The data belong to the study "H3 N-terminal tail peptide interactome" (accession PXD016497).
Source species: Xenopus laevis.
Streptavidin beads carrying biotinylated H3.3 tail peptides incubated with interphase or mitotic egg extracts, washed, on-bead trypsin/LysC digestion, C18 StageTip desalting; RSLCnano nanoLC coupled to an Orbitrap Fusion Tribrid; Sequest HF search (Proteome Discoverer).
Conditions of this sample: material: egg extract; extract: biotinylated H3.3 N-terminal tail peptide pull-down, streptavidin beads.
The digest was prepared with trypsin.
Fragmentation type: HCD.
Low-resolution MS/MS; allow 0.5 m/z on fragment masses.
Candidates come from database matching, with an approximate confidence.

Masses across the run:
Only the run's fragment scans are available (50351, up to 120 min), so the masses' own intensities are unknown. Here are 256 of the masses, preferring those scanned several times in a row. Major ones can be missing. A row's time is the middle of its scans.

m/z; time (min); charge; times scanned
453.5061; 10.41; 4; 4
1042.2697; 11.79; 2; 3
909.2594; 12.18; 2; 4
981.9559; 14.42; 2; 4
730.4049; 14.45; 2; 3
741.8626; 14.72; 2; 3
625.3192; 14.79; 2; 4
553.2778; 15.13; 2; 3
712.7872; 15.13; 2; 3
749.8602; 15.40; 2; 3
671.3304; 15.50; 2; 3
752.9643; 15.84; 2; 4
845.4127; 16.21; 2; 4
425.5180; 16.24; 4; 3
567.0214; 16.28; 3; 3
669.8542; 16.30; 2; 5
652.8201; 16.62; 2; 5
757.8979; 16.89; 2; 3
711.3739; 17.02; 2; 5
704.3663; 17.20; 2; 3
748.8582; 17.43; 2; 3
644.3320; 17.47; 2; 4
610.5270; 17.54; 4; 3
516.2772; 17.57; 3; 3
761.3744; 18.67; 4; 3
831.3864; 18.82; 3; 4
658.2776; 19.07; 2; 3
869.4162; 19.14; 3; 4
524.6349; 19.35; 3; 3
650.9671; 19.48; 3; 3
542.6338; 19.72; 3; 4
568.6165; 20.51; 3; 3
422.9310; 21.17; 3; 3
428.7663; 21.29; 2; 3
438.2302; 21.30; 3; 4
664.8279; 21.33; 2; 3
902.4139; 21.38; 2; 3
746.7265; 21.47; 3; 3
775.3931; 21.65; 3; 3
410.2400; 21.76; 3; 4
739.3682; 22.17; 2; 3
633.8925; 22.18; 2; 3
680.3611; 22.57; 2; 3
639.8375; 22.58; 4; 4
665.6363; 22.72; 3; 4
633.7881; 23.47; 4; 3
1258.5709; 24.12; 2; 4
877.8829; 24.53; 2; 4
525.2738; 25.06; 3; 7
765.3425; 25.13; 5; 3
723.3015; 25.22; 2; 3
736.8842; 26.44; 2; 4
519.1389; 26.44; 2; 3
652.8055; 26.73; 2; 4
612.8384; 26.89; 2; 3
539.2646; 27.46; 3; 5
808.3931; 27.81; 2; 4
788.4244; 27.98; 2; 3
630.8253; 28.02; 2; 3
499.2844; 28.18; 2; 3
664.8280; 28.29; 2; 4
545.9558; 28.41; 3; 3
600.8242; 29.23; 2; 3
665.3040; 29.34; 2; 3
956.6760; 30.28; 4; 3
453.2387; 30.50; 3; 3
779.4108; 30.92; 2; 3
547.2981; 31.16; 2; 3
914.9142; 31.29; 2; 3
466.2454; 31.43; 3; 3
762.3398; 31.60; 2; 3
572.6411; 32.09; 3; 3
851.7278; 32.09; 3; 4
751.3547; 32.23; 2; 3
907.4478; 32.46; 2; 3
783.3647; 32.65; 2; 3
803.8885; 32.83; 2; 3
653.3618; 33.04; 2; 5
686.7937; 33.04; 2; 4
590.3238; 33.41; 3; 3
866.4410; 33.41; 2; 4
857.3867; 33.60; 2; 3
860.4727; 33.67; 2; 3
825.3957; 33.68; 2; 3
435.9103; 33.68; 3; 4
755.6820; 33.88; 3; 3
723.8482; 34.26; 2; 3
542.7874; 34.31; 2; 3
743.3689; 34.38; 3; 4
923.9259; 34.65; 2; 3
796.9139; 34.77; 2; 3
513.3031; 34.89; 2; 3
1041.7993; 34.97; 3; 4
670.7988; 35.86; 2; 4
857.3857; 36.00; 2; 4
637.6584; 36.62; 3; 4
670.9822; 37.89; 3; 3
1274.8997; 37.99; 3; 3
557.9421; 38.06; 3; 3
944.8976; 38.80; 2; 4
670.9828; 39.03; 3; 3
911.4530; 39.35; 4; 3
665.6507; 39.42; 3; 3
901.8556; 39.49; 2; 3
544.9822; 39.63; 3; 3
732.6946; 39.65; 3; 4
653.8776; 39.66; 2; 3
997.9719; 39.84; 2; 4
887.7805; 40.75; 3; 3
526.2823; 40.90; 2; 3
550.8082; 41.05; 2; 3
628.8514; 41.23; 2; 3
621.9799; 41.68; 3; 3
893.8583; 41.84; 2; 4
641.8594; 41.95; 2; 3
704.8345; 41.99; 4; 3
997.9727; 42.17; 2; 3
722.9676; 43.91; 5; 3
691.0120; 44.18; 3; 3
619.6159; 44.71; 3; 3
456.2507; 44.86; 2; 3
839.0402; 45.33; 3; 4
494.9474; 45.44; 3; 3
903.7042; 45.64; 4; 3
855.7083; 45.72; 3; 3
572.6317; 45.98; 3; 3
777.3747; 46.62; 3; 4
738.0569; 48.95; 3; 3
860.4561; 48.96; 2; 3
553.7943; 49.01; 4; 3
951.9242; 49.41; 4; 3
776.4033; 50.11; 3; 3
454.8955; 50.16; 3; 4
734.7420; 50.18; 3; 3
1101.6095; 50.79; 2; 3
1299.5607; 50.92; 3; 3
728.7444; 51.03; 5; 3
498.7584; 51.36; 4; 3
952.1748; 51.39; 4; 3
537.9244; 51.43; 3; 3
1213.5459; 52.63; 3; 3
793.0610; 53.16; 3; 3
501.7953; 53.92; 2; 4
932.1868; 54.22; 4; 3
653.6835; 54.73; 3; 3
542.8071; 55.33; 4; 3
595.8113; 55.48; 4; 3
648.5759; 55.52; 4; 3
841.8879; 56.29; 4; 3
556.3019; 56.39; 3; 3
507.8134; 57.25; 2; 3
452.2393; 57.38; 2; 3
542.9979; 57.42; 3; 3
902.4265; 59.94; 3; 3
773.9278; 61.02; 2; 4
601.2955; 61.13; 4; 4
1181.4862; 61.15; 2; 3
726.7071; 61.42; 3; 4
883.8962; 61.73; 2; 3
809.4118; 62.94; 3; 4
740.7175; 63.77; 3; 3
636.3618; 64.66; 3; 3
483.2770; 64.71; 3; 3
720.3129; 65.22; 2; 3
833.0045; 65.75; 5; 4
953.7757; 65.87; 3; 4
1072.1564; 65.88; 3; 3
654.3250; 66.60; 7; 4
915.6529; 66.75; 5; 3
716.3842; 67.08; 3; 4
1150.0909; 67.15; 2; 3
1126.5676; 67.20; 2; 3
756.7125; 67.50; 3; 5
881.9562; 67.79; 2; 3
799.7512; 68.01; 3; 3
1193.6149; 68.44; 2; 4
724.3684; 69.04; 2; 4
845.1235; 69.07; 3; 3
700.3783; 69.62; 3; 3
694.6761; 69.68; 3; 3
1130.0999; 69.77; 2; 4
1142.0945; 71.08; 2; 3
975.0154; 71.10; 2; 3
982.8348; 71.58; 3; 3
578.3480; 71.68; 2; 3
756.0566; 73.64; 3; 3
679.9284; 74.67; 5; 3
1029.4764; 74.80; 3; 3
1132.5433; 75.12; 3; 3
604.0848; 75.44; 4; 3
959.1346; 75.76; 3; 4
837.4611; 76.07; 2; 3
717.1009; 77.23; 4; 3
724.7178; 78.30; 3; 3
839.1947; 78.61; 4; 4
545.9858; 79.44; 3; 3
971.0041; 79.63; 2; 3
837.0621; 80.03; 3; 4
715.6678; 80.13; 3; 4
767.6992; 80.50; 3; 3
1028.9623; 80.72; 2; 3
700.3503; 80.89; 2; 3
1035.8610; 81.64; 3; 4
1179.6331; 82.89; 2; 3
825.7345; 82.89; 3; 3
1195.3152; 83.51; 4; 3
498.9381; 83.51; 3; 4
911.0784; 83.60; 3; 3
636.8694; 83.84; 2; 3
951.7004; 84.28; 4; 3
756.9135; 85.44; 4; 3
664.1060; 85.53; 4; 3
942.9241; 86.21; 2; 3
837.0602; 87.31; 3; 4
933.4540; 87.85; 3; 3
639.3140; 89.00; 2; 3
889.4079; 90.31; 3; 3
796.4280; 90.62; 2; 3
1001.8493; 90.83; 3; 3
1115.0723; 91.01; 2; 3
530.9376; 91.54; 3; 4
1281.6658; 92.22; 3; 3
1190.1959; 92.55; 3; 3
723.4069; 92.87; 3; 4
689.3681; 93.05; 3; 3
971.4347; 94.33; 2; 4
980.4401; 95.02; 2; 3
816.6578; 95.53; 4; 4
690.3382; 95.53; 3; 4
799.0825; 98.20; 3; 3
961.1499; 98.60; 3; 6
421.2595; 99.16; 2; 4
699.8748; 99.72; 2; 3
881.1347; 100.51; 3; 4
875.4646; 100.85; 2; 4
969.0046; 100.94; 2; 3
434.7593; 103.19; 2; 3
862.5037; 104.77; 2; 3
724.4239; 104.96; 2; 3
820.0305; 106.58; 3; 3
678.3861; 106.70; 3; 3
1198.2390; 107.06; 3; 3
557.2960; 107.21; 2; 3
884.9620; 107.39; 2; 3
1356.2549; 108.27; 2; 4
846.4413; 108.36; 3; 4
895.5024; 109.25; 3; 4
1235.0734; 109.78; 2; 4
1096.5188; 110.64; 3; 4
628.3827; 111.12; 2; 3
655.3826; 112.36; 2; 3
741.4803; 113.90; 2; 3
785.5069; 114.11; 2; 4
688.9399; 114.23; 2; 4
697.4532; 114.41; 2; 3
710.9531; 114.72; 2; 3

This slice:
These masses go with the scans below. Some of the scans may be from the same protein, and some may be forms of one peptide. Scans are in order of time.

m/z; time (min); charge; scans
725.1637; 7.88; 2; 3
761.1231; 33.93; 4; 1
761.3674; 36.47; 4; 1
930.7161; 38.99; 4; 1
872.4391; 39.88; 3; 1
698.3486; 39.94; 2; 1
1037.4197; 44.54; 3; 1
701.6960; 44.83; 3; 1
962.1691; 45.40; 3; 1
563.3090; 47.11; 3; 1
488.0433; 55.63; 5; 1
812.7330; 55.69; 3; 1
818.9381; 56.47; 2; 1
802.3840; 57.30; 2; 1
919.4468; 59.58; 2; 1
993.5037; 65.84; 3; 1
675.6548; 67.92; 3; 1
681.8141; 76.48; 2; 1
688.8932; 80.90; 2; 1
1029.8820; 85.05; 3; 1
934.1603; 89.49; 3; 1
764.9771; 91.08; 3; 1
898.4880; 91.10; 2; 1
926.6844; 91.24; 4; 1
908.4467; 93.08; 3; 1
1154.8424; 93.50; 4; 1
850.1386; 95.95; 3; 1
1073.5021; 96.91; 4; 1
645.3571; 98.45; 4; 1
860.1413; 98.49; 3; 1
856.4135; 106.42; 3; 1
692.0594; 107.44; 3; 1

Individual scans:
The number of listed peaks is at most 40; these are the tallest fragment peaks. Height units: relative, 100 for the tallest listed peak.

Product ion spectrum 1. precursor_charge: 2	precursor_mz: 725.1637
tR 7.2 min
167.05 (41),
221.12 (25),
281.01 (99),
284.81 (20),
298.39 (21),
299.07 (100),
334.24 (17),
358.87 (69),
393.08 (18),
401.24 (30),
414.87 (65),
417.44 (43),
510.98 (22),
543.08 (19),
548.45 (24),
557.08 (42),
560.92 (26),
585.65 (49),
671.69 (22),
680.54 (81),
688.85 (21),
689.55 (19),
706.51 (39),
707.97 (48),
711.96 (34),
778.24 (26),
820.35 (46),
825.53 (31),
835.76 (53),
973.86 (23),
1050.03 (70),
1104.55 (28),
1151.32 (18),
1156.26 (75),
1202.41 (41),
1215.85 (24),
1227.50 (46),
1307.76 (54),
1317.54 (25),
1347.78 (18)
Suggested sequence: not identified

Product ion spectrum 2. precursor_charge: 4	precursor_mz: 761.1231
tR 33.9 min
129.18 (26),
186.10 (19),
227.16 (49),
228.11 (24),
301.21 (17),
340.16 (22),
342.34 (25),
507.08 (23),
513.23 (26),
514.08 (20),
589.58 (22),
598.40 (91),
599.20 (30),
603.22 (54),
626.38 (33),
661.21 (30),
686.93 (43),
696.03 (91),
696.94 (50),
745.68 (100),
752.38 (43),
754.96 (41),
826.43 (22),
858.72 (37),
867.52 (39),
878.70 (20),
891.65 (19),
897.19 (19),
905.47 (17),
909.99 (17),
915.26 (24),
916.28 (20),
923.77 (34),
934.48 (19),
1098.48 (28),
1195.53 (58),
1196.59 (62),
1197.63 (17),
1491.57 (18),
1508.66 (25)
Suggested sequence: QEHQRENGQDVSVPELPSGQTVIGHDGK, good, 90%
Fragment matches:
745.68 → y(22)+++
598.40 → y(12)++
1195.53 → y(12)
867.52 → b(15)++
923.77 → b(16)++
626.38 → y(6)
661.21 → b(5)-H2O or b(11)++
1098.48 → y(11)
513.23 → y(5)
129.18 → y(1)-H2O
915.26 → b(16)-H2O++ or b(16)-NH3++
340.16 → b(5)++
826.43 → y(8)
186.10 → y(2)-H2O
905.47 → b(7)-NH3
301.21 → y(3)-H2O

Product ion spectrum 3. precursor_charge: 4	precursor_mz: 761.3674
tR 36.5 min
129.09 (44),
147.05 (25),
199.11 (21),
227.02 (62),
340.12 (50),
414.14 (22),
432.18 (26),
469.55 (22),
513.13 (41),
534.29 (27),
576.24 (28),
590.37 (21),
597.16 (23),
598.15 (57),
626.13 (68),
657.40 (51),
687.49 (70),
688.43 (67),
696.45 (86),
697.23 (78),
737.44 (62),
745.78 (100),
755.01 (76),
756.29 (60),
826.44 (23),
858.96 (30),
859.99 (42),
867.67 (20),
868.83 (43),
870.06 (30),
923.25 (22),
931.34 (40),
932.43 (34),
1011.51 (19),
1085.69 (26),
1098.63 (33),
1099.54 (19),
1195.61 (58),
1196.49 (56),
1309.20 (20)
Against scan 2, this peptide measures about 0.98 Da heavier. The peaks in common include that scan's b(5)++, b(15)++, y(5), y(6), y(8), y(11), y(12) and y(22)+++.
Suggested sequence: QEHQREN(+0.98)GQDVSVPELPSGQTVIGHDGK, tentative, 55%; else Q(+0.98)EHQRENGQDVSVPELPSGQTVIGHDGK, speculative, 30%
Fragment matches (best match):
745.78 → y(22)+++
755.01 → b(13)++
626.13 → y(6)
1195.61 → y(12)
340.12 → b(5)++
129.09 → y(1)-H2O
513.13 → y(5)
1098.63 → y(11)
858.96 → b(15)-H2O++
147.05 → y(1)
826.44 → y(8)
414.14 → y(8)++
923.25 → b(7)
867.67 → b(15)++
1099.54 → y(11) iso1
1011.51 → y(10)

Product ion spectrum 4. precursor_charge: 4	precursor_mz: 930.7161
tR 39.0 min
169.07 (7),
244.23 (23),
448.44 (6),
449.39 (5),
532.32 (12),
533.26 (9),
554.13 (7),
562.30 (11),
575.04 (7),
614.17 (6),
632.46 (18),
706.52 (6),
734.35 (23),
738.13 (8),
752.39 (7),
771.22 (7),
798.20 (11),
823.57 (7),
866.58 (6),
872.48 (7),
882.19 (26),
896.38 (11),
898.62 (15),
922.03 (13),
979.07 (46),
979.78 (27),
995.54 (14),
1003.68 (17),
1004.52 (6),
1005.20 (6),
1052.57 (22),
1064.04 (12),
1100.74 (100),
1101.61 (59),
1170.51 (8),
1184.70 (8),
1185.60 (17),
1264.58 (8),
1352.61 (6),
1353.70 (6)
Suggested sequence: TSSKQPPAVVQASAPAPPPPAAVSDSGSSTSDYKPDPK, tentative, 60%
Fragment matches:
1100.74 → y(22)++
734.35 → y(22)+++
244.23 → y(2)
632.46 → b(13)-H2O++ or y(12)-H2O++
1003.68 → y(20)++
995.54 → b(10)
532.32 → b(5)
562.30 → b(11)++
896.38 → b(9)
1184.70 → y(24)++
1353.70 → b(14) iso1
866.58 → y(27)+++
1352.61 → b(14)

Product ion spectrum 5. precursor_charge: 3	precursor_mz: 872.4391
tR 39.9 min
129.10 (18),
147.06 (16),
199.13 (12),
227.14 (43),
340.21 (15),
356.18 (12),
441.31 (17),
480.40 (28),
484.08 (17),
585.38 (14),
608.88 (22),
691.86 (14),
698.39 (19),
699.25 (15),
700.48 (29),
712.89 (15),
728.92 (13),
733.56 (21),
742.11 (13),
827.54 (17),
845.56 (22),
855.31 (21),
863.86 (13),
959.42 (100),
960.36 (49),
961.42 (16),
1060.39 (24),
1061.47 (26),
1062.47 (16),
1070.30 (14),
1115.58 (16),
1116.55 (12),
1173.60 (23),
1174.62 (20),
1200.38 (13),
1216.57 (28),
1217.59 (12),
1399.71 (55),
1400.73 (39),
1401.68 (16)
Suggested sequence: KQVQTLESSNTPELTPEEQLSEK, firm, 99%
Fragment matches:
959.42 → y(8)
1399.71 → y(12)
960.36 → y(8) iso1
1400.73 → y(12) iso1
700.48 → y(12)++
1216.57 → b(11)
480.40 → y(8)++
1061.47 → b(19)-H2O++
1060.39 → y(9)
1173.60 → y(10)
608.88 → b(11)++
1174.62 → y(10) iso1
698.39 → b(6)
129.10 → y(1)-H2O or b(2)++
827.54 → b(7)
1115.58 → b(10)
147.06 → y(1)
712.89 → b(13)-H2O++
585.38 → b(5)
1116.55 → b(10) iso1
356.18 → b(3)
1217.59 → b(11) iso1

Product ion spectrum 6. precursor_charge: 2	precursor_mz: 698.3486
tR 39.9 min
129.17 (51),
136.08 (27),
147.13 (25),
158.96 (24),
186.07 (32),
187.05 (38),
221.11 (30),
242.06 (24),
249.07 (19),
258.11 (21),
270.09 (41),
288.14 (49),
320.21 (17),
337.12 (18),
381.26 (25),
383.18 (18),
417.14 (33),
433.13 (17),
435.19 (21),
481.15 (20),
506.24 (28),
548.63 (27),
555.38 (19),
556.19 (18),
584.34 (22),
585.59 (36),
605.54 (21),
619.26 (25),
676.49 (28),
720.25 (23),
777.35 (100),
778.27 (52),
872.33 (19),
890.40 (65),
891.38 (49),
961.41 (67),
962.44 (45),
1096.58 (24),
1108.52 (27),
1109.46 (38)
Suggested sequence: DATFALGTTHSFK, firm, 99%
Fragment matches:
777.35 → y(7)
961.41 → y(9)
890.40 → y(8)
778.27 → y(7) iso1
129.17 → y(1)-H2O
288.14 → b(3)
962.44 → y(9) iso1
270.09 → b(3)-H2O
187.05 → b(2)
417.14 → b(4)-H2O
506.24 → b(5)
1108.52 → y(10)
381.26 → y(3)
619.26 → y(5) or b(6)
147.13 → y(1)
158.96 → a(2)
720.25 → y(6)
435.19 → b(4)
605.54 → y(11)++
481.15 → y(9)++

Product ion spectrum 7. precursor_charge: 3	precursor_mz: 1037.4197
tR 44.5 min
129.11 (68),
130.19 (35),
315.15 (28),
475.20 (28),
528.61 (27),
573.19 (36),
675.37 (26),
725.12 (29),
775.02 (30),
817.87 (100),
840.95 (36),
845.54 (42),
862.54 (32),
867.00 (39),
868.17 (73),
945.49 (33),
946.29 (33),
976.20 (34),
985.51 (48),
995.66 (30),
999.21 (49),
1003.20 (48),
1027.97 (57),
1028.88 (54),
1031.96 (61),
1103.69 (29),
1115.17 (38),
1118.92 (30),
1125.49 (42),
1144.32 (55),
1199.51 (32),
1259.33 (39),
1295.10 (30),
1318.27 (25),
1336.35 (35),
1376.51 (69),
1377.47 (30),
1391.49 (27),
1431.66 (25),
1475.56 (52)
Suggested sequence: DRWDGEDEEEDVKDNWDDEEEAGGAAK isolated at M+1, good, 90%
Fragment matches:
817.87 → y(15)++
1376.51 → b(11)
129.11 → y(1)-H2O
1475.56 → b(12)
1003.20 → b(8)
573.19 → b(4)
976.20 → y(10)
1377.47 → b(11) iso1
1118.92 → y(20)++
1391.49 → y(13)
1318.27 → b(21)++ or y(24)-NH3++

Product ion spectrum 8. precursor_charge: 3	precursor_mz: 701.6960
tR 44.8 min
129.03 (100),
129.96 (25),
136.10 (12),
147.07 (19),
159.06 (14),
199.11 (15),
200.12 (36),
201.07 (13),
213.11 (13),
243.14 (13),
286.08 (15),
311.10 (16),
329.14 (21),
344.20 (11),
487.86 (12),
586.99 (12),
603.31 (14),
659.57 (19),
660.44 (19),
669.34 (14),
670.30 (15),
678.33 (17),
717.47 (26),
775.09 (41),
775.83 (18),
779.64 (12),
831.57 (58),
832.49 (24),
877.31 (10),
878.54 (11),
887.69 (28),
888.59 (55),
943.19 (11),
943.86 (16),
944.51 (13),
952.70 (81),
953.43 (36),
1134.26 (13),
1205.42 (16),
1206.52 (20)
Suggested sequence: AKELIDDIAEQSERGPGFK, firm, 99%
Fragment matches:
129.03 → y(1)-H2O
952.70 → y(17)++
831.57 → y(15)++
775.09 → y(14)++
200.12 → b(2)
717.47 → y(13)++
329.14 → b(3)
147.07 → y(1)
678.33 → y(18)+++
311.10 → b(3)-H2O
1205.42 → y(11)
670.30 → b(6)
603.31 → y(11)++
877.31 → y(8) or b(16)++

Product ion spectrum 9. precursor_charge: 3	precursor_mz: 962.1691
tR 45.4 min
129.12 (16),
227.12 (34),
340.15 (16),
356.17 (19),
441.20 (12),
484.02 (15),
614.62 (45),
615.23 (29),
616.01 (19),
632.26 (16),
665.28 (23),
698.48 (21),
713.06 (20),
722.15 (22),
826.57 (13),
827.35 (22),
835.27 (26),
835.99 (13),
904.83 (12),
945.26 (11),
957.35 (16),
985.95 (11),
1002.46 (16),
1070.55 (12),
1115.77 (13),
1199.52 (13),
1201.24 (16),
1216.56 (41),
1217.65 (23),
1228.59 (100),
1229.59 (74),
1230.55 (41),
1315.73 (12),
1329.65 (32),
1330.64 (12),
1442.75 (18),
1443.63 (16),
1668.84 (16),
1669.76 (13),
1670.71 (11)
Against scan 5, this peptide measures about 269.19 Da heavier. The peaks in common include scan 5's b(3), b(6), b(7) and b(11). Moved by the same mass, divided by the ion's charge: scan 5's y(8) to 1228.59 (y(10) here), y(8)++ to 614.62 (y(10)++ here), y(9) to 1329.65 (y(11) here), y(12) to 1668.84 (y(14) here), y(12)++ to 835.27 (y(14)++ here).
Suggested sequence: KQVQTLESSNTPELTPEEQLSEKLR, firm, 99%
Fragment matches:
1228.59 → y(10)
1229.59 → y(10) iso1
614.62 → y(10)++
1216.56 → b(11)
1329.65 → y(11)
835.27 → y(14)++
665.28 → y(11)++
1217.65 → b(11) iso1
722.15 → y(12)++ or b(13)++
827.35 → b(7)
698.48 → b(6)
713.06 → y(12)-H2O++ or b(13)-H2O++
356.17 → b(3)
1442.75 → y(12) or b(13)
632.26 → y(5)
1668.84 → y(14)
1201.24 → y(21)++
129.12 → b(2)++
1002.46 → y(8)
1199.52 → b(11)-NH3
1669.76 → y(14) iso1
1070.55 → b(19)++
1330.64 → y(11) iso1
985.95 → y(17)++

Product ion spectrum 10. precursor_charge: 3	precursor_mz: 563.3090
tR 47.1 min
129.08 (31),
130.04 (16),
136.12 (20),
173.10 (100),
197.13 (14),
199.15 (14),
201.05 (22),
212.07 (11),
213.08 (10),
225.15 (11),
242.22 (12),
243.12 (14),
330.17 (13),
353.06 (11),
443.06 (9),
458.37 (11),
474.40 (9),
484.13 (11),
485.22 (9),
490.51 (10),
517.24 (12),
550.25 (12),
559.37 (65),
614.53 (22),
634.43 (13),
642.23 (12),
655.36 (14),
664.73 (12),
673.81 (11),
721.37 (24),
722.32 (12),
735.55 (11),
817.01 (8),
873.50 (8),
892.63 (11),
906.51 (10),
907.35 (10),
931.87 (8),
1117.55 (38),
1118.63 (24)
Suggested sequence: SLELQPNNASAFLRK, firm, 99%
Fragment matches:
173.10 → a(2)
559.37 → y(10)++
1117.55 → y(10)
129.08 → y(1)-H2O
1118.63 → y(10) iso1
721.37 → y(6)
201.05 → b(2)
330.17 → b(3)
634.43 → y(5)
550.25 → y(10)-H2O++
722.32 → y(6) iso1
735.55 → y(13)-H2O++
484.13 → b(9)++
906.51 → y(8)
443.06 → b(4)

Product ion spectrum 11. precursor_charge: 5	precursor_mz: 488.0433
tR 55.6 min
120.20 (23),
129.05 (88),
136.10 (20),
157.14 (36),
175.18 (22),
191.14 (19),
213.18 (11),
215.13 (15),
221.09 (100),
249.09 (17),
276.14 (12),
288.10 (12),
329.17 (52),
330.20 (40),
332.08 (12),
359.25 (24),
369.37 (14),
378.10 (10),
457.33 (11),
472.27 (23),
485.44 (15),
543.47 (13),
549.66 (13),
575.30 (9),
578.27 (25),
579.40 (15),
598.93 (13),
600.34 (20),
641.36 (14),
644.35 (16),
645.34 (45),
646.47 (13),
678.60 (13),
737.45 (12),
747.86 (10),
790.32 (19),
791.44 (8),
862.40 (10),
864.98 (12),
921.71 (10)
Suggested sequence: TFAFKIEDEEEKCEHQLALR, firm, 99%
Fragment matches:
221.09 → a(2)
157.14 → y(1)-H2O
578.27 → b(5)-NH3
359.25 → y(3)
120.20 → immonium F
472.27 → y(4)
175.18 → y(1)
600.34 → y(5)
249.09 → b(2)
485.44 → y(8)++
369.37 → y(6)++
678.60 → y(11)++
864.98 → y(14)++
288.10 → y(2)
737.45 → y(6)
921.71 → y(15)++

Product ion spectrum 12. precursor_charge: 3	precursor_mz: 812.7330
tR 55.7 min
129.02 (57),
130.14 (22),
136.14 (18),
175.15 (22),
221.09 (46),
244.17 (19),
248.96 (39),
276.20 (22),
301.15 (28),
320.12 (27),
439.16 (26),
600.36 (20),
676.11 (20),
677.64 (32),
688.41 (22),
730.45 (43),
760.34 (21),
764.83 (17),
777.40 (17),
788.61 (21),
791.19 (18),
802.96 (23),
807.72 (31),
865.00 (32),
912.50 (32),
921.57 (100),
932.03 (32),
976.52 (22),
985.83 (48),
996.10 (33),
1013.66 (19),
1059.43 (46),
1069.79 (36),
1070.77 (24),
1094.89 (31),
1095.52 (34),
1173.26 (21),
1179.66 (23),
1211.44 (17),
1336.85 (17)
Same neutral mass as scan 11, in a different charge state and at about the same time. Shared peaks include scan 11's b(2), y(1), y(5), y(14)++ and y(15)++.
Suggested sequence: TFAFKIEDEEEKCEHQLALR, good, 90%
Fragment matches:
921.57 → y(15)++
985.83 → y(16)++
221.09 → a(2)
1059.43 → y(17)++
730.45 → y(18)+++
248.96 → b(2)
865.00 → y(14)++
1094.89 → y(18)++
301.15 → y(5)++
320.12 → b(3)
439.16 → a(4)
175.15 → y(1)
976.52 → y(16)-H2O++
600.36 → y(5)

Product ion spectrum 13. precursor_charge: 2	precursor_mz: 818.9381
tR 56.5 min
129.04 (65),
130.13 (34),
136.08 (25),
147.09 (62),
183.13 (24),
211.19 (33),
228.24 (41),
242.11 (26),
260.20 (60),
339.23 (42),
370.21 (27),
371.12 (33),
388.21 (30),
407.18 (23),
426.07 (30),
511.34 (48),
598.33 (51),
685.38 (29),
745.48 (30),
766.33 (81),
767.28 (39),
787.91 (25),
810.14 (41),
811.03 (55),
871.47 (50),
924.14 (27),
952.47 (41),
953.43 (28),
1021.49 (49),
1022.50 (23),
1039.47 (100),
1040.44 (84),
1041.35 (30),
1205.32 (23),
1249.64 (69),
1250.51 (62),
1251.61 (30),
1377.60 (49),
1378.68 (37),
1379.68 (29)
Suggested sequence: RSYPFDSVSPLQLK, firm, 99%
Fragment matches:
1039.47 → b(9)
1040.44 → b(9) iso1
766.33 → b(6)
1249.64 → b(11)
129.04 → a(1) or y(1)-H2O
147.09 → y(1)
1250.51 → b(11) iso1
260.20 → y(2)
598.33 → y(5)
871.47 → y(8)
1021.49 → b(9)-H2O
1377.60 → b(12)
810.14 → p-H2O++
952.47 → b(8)
767.28 → b(6) iso1
1378.68 → b(12) iso1
388.21 → y(3)
685.38 → y(6)
953.43 → b(8) iso1
370.21 → y(3)-H2O
242.11 → y(2)-H2O
136.08 → immonium Y
407.18 → b(3)
1022.50 → b(9)-H2O iso1

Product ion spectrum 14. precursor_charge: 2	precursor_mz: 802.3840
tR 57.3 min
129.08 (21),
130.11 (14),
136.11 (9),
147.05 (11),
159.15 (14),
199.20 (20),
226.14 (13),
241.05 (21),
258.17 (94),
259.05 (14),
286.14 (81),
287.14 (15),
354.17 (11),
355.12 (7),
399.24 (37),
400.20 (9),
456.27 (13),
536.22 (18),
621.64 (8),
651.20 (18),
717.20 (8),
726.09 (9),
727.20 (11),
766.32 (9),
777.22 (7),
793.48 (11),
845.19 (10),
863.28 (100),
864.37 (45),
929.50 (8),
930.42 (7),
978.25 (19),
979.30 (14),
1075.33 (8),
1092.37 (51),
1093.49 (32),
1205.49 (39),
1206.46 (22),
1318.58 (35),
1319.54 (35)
Suggested sequence: WVLLNDPDDSSSGAK, firm, 99%
Fragment matches:
863.28 → y(9)
258.17 → a(2)
286.14 → b(2)
1092.37 → y(11)
864.37 → y(9) iso1
1205.49 → y(12)
399.24 → b(3)
1318.58 → y(13)
1319.54 → y(13) iso1
1093.49 → y(11) iso1
1206.46 → y(12) iso1
129.08 → y(1)-H2O
978.25 → y(10)
651.20 → y(7)
536.22 → y(6)
979.30 → y(10) iso1
793.48 → p-H2O++
147.05 → y(1)
766.32 → y(8)
400.20 → b(3) iso1
1075.33 → y(11)-NH3

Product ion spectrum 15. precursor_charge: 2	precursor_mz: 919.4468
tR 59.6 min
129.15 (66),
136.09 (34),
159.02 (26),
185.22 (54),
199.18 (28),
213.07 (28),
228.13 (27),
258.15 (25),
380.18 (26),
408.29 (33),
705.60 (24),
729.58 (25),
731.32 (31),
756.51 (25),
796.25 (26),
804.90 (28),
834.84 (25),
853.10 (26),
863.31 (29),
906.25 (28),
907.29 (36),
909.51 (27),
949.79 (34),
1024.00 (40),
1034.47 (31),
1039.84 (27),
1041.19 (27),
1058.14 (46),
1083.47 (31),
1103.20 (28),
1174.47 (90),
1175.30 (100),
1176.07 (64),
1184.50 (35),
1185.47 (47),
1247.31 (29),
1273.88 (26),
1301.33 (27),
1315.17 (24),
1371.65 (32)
Suggested sequence: unknown

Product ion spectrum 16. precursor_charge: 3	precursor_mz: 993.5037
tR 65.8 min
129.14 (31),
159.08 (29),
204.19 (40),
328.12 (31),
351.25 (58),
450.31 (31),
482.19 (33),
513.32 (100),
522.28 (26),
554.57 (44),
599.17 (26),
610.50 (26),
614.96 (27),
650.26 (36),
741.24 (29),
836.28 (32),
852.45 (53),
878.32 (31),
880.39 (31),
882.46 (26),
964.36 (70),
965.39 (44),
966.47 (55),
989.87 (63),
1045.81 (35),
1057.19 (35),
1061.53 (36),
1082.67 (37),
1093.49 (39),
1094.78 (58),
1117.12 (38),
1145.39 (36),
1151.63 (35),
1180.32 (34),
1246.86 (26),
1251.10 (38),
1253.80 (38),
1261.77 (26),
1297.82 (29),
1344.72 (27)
Suggested sequence: AGISQPNKANIGFTNNTSAQGDSLAAVFGK, good, 90%
Fragment matches:
964.36 → y(10)
351.25 → y(3)
965.39 → y(10) iso1
554.57 → b(6)
204.19 → y(2)
650.26 → b(13)++ or b(7)-H2O
1151.63 → b(12)
450.31 → y(4)
129.14 → b(2)
1261.77 → y(25)++

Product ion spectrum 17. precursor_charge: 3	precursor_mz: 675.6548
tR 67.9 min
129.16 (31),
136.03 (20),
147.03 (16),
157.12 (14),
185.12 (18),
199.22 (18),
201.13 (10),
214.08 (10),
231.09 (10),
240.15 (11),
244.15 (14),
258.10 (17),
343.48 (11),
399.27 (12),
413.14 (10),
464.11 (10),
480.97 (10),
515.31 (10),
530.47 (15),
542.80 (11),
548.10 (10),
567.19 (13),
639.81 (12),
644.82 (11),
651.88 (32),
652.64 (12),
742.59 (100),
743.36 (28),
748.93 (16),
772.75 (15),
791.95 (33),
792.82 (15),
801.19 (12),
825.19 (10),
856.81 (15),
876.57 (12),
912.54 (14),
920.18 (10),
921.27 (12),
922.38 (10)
Suggested sequence: ANQEVPGELFDMAERYR, good, 90%
Fragment matches:
742.59 → y(12)++
791.95 → y(13)++
651.88 → y(16)+++
136.03 → immonium Y
856.81 → y(14)++
157.12 → y(1)-H2O
825.19 → b(8) or y(6)
413.14 → b(8)++ or y(6)++

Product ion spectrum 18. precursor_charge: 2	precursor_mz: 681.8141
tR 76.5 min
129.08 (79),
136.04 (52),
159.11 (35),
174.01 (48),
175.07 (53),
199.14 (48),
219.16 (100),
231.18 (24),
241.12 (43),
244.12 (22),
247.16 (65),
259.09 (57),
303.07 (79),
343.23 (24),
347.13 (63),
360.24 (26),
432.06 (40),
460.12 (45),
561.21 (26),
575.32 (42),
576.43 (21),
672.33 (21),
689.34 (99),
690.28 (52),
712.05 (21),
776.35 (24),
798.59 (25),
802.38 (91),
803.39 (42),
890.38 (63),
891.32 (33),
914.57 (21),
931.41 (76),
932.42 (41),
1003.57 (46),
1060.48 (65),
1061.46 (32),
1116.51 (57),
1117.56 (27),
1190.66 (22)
Suggested sequence: (+42.01)-MEEEINDITAR, firm, 99%
Fragment matches:
689.34 → y(6)
802.38 → y(7)
303.07 → b(2)
931.41 → y(8)
1060.48 → y(9)
347.13 → y(3)
175.07 → y(1)
690.28 → y(6) iso1
174.01 → b(1)
460.12 → y(4)
803.39 → y(7) iso1
575.32 → y(5)
932.42 → y(8) iso1
432.06 → b(3)
1061.46 → y(9) iso1
561.21 → b(4)
576.43 → y(5) iso1
672.33 → y(6)-NH3

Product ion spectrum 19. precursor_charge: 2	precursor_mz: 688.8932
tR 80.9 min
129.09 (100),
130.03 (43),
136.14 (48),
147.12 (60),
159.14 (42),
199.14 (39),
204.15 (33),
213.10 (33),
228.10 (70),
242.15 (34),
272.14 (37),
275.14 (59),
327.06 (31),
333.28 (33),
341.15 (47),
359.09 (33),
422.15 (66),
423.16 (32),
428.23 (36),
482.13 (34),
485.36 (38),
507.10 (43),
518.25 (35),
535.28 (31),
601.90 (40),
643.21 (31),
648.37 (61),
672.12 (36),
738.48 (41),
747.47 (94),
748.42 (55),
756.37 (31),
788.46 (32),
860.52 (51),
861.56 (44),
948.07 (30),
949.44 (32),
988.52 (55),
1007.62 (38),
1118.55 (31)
Suggested sequence: ASTEQLVLIFAGK, firm, 99%
Fragment matches:
129.09 → y(1)-H2O
747.47 → y(7)
422.15 → y(4)
648.37 → y(6)
147.12 → y(1)
275.14 → y(3)
748.42 → y(7) iso1
988.52 → y(9)
860.52 → y(8)
159.14 → b(2)
204.15 → y(2)
535.28 → y(5)

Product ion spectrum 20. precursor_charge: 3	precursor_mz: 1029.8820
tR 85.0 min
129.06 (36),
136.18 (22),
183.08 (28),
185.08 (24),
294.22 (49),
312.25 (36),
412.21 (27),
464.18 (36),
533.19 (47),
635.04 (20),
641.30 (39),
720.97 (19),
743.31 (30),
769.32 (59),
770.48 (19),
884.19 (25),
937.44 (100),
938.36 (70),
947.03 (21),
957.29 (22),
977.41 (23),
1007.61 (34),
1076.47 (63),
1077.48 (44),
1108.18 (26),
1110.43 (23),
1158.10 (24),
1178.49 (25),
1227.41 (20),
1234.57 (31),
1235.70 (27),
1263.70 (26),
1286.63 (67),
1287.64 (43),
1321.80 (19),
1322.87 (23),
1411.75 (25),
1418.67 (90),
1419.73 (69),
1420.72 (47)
Suggested sequence: ESVEVPHQAVPIPITAPSPSIPAPEMPAPK isolated at M+1, good, 90%
Fragment matches:
937.44 → y(9)
1418.67 → y(14)
938.36 → y(9) iso1
1419.73 → y(14) iso1
1286.63 → b(12)
1076.47 → b(10)
769.32 → y(7)
1077.48 → b(10) iso1
1287.64 → b(12) iso1
641.30 → b(6)
129.06 → y(1)-H2O
1234.57 → y(12)
412.21 → y(4)
1235.70 → y(12) iso1
977.41 → b(9)
957.29 → y(19)++
770.48 → y(7) iso1
1321.80 → y(26)++

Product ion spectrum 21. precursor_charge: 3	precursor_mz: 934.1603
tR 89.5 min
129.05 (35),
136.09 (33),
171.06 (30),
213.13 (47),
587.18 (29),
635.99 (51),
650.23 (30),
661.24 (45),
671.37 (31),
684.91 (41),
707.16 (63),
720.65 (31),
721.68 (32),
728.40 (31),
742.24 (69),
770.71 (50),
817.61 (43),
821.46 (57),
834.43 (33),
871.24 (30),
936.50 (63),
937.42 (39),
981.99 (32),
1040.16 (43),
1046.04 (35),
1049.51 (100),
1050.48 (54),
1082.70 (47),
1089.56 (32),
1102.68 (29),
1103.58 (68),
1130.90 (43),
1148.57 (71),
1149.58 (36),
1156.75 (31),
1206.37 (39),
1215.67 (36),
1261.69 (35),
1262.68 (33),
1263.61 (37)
Suggested sequence: AVPDPVHSPVSEGPAVLVLDNGSFQLR, good, 90%
Fragment matches:
1049.51 → y(9)
1148.57 → y(10)
936.50 → y(8)
821.46 → y(7)
1050.48 → y(9) iso1
770.71 → b(16)++
937.42 → y(8) iso1
1215.67 → b(12)
1149.58 → y(10) iso1
1261.69 → y(11)
1262.68 → y(11) iso1
171.06 → b(2)
650.23 → y(5)
1102.68 → y(21)-H2O++

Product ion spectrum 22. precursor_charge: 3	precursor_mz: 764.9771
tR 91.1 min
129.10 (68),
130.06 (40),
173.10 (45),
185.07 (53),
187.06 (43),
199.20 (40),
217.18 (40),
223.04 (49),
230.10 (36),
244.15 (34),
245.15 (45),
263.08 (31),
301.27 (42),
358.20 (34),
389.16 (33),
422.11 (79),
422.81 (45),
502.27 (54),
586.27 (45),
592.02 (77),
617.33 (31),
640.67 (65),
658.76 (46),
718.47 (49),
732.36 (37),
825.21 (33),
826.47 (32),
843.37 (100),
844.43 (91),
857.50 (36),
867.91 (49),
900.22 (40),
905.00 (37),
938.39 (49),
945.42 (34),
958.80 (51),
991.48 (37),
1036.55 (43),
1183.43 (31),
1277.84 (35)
Suggested sequence: (+42.01)-AENDNWDADDFDPEDLNQK, good, 90%
Fragment matches:
843.37 → y(7)
129.10 → y(1)-H2O
502.27 → y(4)
586.27 → b(5)
389.16 → y(3)
617.33 → y(5)

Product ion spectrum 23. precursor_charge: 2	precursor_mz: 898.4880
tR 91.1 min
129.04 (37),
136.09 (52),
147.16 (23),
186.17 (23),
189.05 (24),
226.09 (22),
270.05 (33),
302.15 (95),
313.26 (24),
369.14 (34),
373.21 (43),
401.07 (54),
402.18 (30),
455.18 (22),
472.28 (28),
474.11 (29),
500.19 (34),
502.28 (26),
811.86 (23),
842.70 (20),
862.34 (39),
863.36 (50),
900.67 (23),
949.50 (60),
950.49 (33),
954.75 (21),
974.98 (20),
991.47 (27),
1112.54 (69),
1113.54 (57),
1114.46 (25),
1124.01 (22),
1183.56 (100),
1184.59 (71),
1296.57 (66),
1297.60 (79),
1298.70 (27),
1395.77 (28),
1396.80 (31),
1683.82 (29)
Suggested sequence: MGLVVIAYSPQFETLK, firm, 99%
Fragment matches:
1183.56 → y(10)
302.15 → b(3)
1184.59 → y(10) iso1
1112.54 → y(9)
1296.57 → y(11)
949.50 → y(8)
1113.54 → y(9) iso1
401.07 → b(4)
136.09 → immonium Y
373.21 → a(4)
862.34 → y(7)
129.04 → y(1)-H2O
500.19 → b(5)
950.49 → y(8) iso1
1396.80 → y(12) iso1
1395.77 → y(12)
472.28 → a(5) or y(4)-H2O
189.05 → b(2)
147.16 → y(1)

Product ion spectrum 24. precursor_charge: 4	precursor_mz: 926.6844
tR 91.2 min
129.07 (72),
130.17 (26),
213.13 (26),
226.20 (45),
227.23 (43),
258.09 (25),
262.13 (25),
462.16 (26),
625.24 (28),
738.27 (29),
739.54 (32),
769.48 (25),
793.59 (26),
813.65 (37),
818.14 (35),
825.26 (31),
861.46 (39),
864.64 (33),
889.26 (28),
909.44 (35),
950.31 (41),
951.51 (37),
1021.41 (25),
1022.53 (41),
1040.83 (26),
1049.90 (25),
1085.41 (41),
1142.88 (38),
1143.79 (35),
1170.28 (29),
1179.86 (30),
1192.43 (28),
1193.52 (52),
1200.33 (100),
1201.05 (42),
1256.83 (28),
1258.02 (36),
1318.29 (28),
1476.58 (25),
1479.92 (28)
Suggested sequence: NKPGYVSDESDIDDEDFETAVKNLNGILYAEDK, good, 90%
Fragment matches:
1200.33 → y(21)++
129.07 → y(1)-H2O
1085.41 → y(19)++
1022.53 → y(9)
861.46 → b(8)
1142.88 → y(20)++
825.26 → y(15)++
738.27 → y(6)
1192.43 → b(11)
1479.92 → y(26)++
1256.83 → y(22)++
889.26 → y(16)++ or b(24)-NH3+++
625.24 → y(5)
462.16 → y(4)
262.13 → y(2)
1476.58 → y(13)

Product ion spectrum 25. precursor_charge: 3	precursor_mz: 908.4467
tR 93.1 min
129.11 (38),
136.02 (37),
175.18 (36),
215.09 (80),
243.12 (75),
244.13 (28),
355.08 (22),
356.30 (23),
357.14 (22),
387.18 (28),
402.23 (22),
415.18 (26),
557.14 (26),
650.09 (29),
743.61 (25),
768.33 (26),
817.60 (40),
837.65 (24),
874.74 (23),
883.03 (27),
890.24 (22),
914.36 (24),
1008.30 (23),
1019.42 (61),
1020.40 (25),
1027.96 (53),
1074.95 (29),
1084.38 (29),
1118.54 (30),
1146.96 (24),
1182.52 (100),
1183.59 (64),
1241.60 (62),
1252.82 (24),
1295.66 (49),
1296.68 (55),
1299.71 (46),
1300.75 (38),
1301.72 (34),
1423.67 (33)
Suggested sequence: LEGDAALNQLFQQIYSDGNDEVKR, good, 90%
Fragment matches:
1182.52 → y(10)
215.09 → a(2)
243.12 → b(2)
1183.59 → y(10) iso1
1241.60 → y(22)++
1019.42 → y(9)
1296.68 → y(23)-H2O++
1027.96 → y(17)++
1295.66 → y(11)
817.60 → y(7)
136.02 → immonium Y
175.18 → y(1)
1423.67 → y(12)
1084.38 → y(18)++
1074.95 → y(18)-H2O++
387.18 → a(4)
557.14 → b(6)
415.18 → b(4)
1020.40 → y(9) iso1
914.36 → y(8)-H2O
402.23 → y(3)

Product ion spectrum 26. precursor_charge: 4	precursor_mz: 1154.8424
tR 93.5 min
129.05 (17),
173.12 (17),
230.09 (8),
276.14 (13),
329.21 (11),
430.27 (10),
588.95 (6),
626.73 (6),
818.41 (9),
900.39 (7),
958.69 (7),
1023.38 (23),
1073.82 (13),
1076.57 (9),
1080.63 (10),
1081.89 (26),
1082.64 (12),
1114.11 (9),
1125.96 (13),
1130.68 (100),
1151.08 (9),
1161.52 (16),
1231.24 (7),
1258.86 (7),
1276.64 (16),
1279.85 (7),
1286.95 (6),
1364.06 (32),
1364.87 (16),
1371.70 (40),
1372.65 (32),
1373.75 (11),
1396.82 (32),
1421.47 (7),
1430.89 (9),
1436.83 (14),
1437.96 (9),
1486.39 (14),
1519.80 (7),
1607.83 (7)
Suggested sequence: not identified

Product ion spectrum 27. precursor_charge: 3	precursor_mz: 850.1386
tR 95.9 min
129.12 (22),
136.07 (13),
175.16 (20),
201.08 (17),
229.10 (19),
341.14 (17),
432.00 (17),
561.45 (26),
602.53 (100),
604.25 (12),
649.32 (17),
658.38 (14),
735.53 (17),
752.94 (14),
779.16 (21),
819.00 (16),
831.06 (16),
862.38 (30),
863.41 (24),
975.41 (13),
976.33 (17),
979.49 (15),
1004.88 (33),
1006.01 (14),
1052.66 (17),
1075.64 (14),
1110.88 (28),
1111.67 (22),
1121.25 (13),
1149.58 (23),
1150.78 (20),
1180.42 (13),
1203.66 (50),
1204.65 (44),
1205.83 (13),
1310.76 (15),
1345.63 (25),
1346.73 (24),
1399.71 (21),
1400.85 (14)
Suggested sequence: VDNPDPERLIPVPMIGFKELLR, good, 90%
Fragment matches:
602.53 → y(10)++
1203.66 → y(10)
1204.65 → y(10) iso1
1004.88 → y(17)++
862.38 → y(7)
1110.88 → y(19)++
1345.63 → b(12)
1346.73 → b(12) iso1
1149.58 → b(10)
1399.71 → y(12)
175.16 → y(1)
432.00 → y(7)++
201.08 → y(3)++
658.38 → y(5)
1400.85 → y(12) iso1
975.41 → y(8)

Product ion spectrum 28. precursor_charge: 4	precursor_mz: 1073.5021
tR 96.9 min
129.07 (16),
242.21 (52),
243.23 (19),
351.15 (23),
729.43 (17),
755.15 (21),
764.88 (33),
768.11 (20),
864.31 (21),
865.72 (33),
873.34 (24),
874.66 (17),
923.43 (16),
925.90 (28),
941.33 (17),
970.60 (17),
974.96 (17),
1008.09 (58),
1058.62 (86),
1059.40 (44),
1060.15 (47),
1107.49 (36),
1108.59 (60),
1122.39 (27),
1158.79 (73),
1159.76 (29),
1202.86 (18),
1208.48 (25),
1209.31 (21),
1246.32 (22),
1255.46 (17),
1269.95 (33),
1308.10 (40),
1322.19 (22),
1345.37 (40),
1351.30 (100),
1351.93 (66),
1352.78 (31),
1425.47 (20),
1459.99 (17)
Suggested sequence: LQEDSDLELAKEAFGDDVTVTGIDAMNPSTREDFTEFGK, good, 90%
Fragment matches:
1058.62 → y(19)++
1158.79 → y(21)++
1351.93 → y(25)++
1008.09 → y(18)++
242.21 → b(2)
1060.15 → y(29)+++
1308.10 → b(25)-H2O++ or y(36)+++
1107.49 → b(31)+++
865.72 → y(15)++
1208.48 → y(22)++
351.15 → y(3)
1425.47 → y(26)++
129.07 → y(1)-H2O

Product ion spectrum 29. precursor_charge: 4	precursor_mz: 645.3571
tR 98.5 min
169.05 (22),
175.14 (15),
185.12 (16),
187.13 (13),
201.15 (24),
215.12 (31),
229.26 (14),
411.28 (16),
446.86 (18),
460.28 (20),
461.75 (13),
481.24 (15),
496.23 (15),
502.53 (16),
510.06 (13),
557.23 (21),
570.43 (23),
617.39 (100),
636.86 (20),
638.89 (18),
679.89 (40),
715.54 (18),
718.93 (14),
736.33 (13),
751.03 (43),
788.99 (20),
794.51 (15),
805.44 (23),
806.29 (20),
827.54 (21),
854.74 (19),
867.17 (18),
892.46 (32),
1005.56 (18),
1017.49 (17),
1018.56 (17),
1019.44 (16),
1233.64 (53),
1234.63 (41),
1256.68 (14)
Suggested sequence: VDNPDPERLIPVPMISFKELLR, firm, 99%
Fragment matches:
617.39 → y(10)++
1233.64 → y(10)
751.03 → y(19)+++
1234.63 → y(10) iso1
892.46 → y(7)
215.12 → b(2)
201.15 → y(3)++
805.44 → y(6)
788.99 → y(20)+++
1005.56 → y(8)
446.86 → y(7)++
715.54 → y(12)++
175.14 → y(1)
187.13 → a(2)

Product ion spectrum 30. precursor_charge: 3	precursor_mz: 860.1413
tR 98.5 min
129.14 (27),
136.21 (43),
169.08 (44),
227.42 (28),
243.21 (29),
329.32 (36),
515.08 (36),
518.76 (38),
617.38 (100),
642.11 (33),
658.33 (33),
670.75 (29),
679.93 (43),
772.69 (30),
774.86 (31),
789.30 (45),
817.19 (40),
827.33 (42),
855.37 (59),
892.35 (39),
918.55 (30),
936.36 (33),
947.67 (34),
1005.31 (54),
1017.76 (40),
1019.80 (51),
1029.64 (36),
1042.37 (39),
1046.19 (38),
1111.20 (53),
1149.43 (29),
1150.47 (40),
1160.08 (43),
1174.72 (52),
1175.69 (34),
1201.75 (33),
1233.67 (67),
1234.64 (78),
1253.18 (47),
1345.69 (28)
Same neutral mass as scan 29, at another charge and at about the same time. Recurring here: scan 29's y(7), y(8), y(10) and y(10)++.
Suggested sequence: VDNPDPERLIPVPMISFKELLR, good, 90%
Fragment matches:
617.38 → y(10)++
1233.67 → y(10)
1005.31 → y(8)
1019.80 → y(17)++
827.33 → y(21)+++
892.35 → y(7)
518.76 → b(9)++
515.08 → y(13)+++
658.33 → y(5)
1149.43 → b(10)
1345.69 → b(12)

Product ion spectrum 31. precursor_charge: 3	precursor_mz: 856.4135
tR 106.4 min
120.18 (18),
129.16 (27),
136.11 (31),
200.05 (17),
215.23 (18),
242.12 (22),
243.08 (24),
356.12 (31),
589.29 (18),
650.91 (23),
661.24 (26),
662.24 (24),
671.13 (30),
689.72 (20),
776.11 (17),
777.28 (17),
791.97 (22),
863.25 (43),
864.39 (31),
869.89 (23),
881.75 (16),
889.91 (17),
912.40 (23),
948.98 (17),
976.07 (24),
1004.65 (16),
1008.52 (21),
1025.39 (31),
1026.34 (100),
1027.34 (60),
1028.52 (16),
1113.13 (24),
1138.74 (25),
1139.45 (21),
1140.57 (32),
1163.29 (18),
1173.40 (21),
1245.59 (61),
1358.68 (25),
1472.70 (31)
Relative to scan 25, the neutral mass is about 156.10 Da lighter. The peaks in common include scan 25's b(2). Shifted by that mass, divided by the ion's charge: that scan's y(7) to 661.24 (y(6) here), y(9) to 863.25 (y(8) here), y(10) to 1026.34 (y(9) here), y(11) to 1139.45 (y(10) here), y(22)++ to 1163.29 (y(21)++ here).
Suggested sequence: LEGDAALNQLFQQIYSDGNDEVK, good, 90%
Fragment matches:
1026.34 → y(9)
1027.34 → y(9) iso1
863.25 → y(8)
1025.39 → b(10)
136.11 → immonium Y
661.24 → y(6)
243.08 → b(2)
650.91 → b(12)++
912.40 → b(9)
1139.45 → y(10)
1008.52 → b(10)-NH3
689.72 → y(12)-NH3++ or y(12)-H2O++
1163.29 → y(21)++

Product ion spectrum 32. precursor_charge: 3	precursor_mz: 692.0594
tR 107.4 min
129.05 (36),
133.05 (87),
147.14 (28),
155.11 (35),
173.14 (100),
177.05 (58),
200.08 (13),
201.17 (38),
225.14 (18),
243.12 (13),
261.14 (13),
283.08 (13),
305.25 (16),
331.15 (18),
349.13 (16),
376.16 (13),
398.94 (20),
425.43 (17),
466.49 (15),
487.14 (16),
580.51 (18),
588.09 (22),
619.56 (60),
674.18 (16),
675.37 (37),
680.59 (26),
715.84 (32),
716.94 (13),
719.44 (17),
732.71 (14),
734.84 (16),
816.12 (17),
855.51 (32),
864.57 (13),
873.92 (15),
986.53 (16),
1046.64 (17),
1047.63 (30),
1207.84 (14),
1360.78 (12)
Suggested sequence: SLQDSLASLILDTKDLTIK, good, 90%
Fragment matches:
173.14 → a(2)
201.17 → b(2)
129.05 → y(1)-H2O
715.84 → y(13)++
147.14 → y(1)
680.59 → y(12)++
580.51 → y(10)++
816.12 → y(15)++
1046.64 → y(9)
734.84 → b(14)-H2O++ or b(14)-NH3++
873.92 → y(16)++
243.12 → y(2)-NH3
864.57 → y(16)-H2O++

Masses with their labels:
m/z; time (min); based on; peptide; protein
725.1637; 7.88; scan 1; unlabelled; -
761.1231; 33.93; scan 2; QEHQRENGQDVSVPELPSGQTVIGHDGK; Apoptosis regulatory protein Siva (A0A974H8M9)
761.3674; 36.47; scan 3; QEHQREN(+0.98)GQDVSVPELPSGQTVIGHDGK (site uncertain); Apoptosis regulatory protein Siva (A0A974H8M9)
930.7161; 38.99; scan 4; TSSKQPPAVVQASAPAPPPPAAVSDSGSSTSDYKPDPK (uncertain); Cytoskeleton-associated protein 5-A-like isoform X1 (A0A8J1KHR5), if the peptide is right
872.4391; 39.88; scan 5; KQVQTLESSNTPELTPEEQLSEK; eif3j.L
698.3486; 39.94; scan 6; DATFALGTTHSFK; lta4h.L
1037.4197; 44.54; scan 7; DRWDGEDEEEDVKDNWDDEEEAGGAAK isolated at M+1; eif3j.L
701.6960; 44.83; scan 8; AKELIDDIAEQSERGPGFK; ddx43.L
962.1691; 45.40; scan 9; KQVQTLESSNTPELTPEEQLSEKLR; eif3j.L
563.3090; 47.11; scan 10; SLELQPNNASAFLRK; sugt1.L
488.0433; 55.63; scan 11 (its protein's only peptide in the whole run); TFAFKIEDEEEKCEHQLALR; Nucleoplasmin (A0A974D7D2) (rests on one peptide)
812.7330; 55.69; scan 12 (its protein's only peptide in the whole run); TFAFKIEDEEEKCEHQLALR; Nucleoplasmin (A0A974D7D2) (rests on one peptide)
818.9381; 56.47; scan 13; RSYPFDSVSPLQLK; Apoptosis regulatory protein Siva (A0A974H8M9)
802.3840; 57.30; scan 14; WVLLNDPDDSSSGAK; myof.L
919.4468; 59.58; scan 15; unlabelled; -
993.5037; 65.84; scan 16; AGISQPNKANIGFTNNTSAQGDSLAAVFGK; ranbp2.S
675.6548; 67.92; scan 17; ANQEVPGELFDMAERYR; ddx43.L
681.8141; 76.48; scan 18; (+42.01)-MEEEINDITAR; nars1.L
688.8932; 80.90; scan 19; ASTEQLVLIFAGK; ubqln1.L
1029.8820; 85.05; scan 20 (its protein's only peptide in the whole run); ESVEVPHQAVPIPITAPSPSIPAPEMPAPK isolated at M+1; copb2.L (rests on one peptide)
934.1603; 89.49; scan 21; AVPDPVHSPVSEGPAVLVLDNGSFQLR; actr5.S
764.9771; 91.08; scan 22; (+42.01)-AENDNWDADDFDPEDLNQK; eif3j.L
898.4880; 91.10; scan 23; MGLVVIAYSPQFETLK; gstm1.S
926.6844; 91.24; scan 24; NKPGYVSDESDIDDEDFETAVKNLNGILYAEDK; ranbp2.S
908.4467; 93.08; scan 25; LEGDAALNQLFQQIYSDGNDEVKR; sugt1.L
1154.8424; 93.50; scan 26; unlabelled; -
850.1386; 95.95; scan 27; VDNPDPERLIPVPMIGFKELLR; nup54.S
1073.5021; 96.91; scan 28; LQEDSDLELAKEAFGDDVTVTGIDAMNPSTREDFTEFGK; eif3j.L
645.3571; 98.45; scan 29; VDNPDPERLIPVPMISFKELLR; a variant or close relative of nup54.S
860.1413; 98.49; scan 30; VDNPDPERLIPVPMISFKELLR; a variant or close relative of nup54.S
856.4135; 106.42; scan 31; LEGDAALNQLFQQIYSDGNDEVK; sugt1.L
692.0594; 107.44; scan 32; SLQDSLASLILDTKDLTIK; lta4h.L

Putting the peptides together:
- Scans 2, 3 and 13: 2 peptides of Apoptosis regulatory protein Siva (XELAEV_18039747mg, A0A974H8M9). These scans cover residues 4-17 and 57-84 of its 174 residues.
- Scans 5, 7, 9, 22 and 28: 5 peptides of Eukaryotic translation initiation factor 3 subunit J (eif3j.L, A0A8J0URN2). These scans cover residues 2-20, 31-57, 94-118 and 122-160 of its 258 residues.
- Scans 6 and 32: 2 peptides of Leukotriene A-4 hydrolase (lta4h.L, Q6IP81). These scans cover residues 41-59 and 67-79 of its 609 residues.
- Scans 8 and 17: 2 peptides of RNA helicase (ddx43.L, A0A8J1KNZ3). These scans cover residues 148-166 and 625-641 of its 664 residues.
- Scans 10, 25 and 31: 3 peptides of MGC79143 protein (sugt1.L, Q6IP01). These scans cover residues 66-80 and 269-292 of its 331 residues.
- Scans 16 and 24: 2 peptides of LOW QUALITY PROTEIN: E3 SUMO-protein ligase RanBP2 (ranbp2.S, A0A8J0UNV9). These scans cover residues 1448-1477 and 2469-2501 of its 2847 residues.
- Scans 27, 29 and 30: 2 peptides of 54 kDa nucleoporin (nup54.S, A0A8J1LKZ2) or of its close relatives.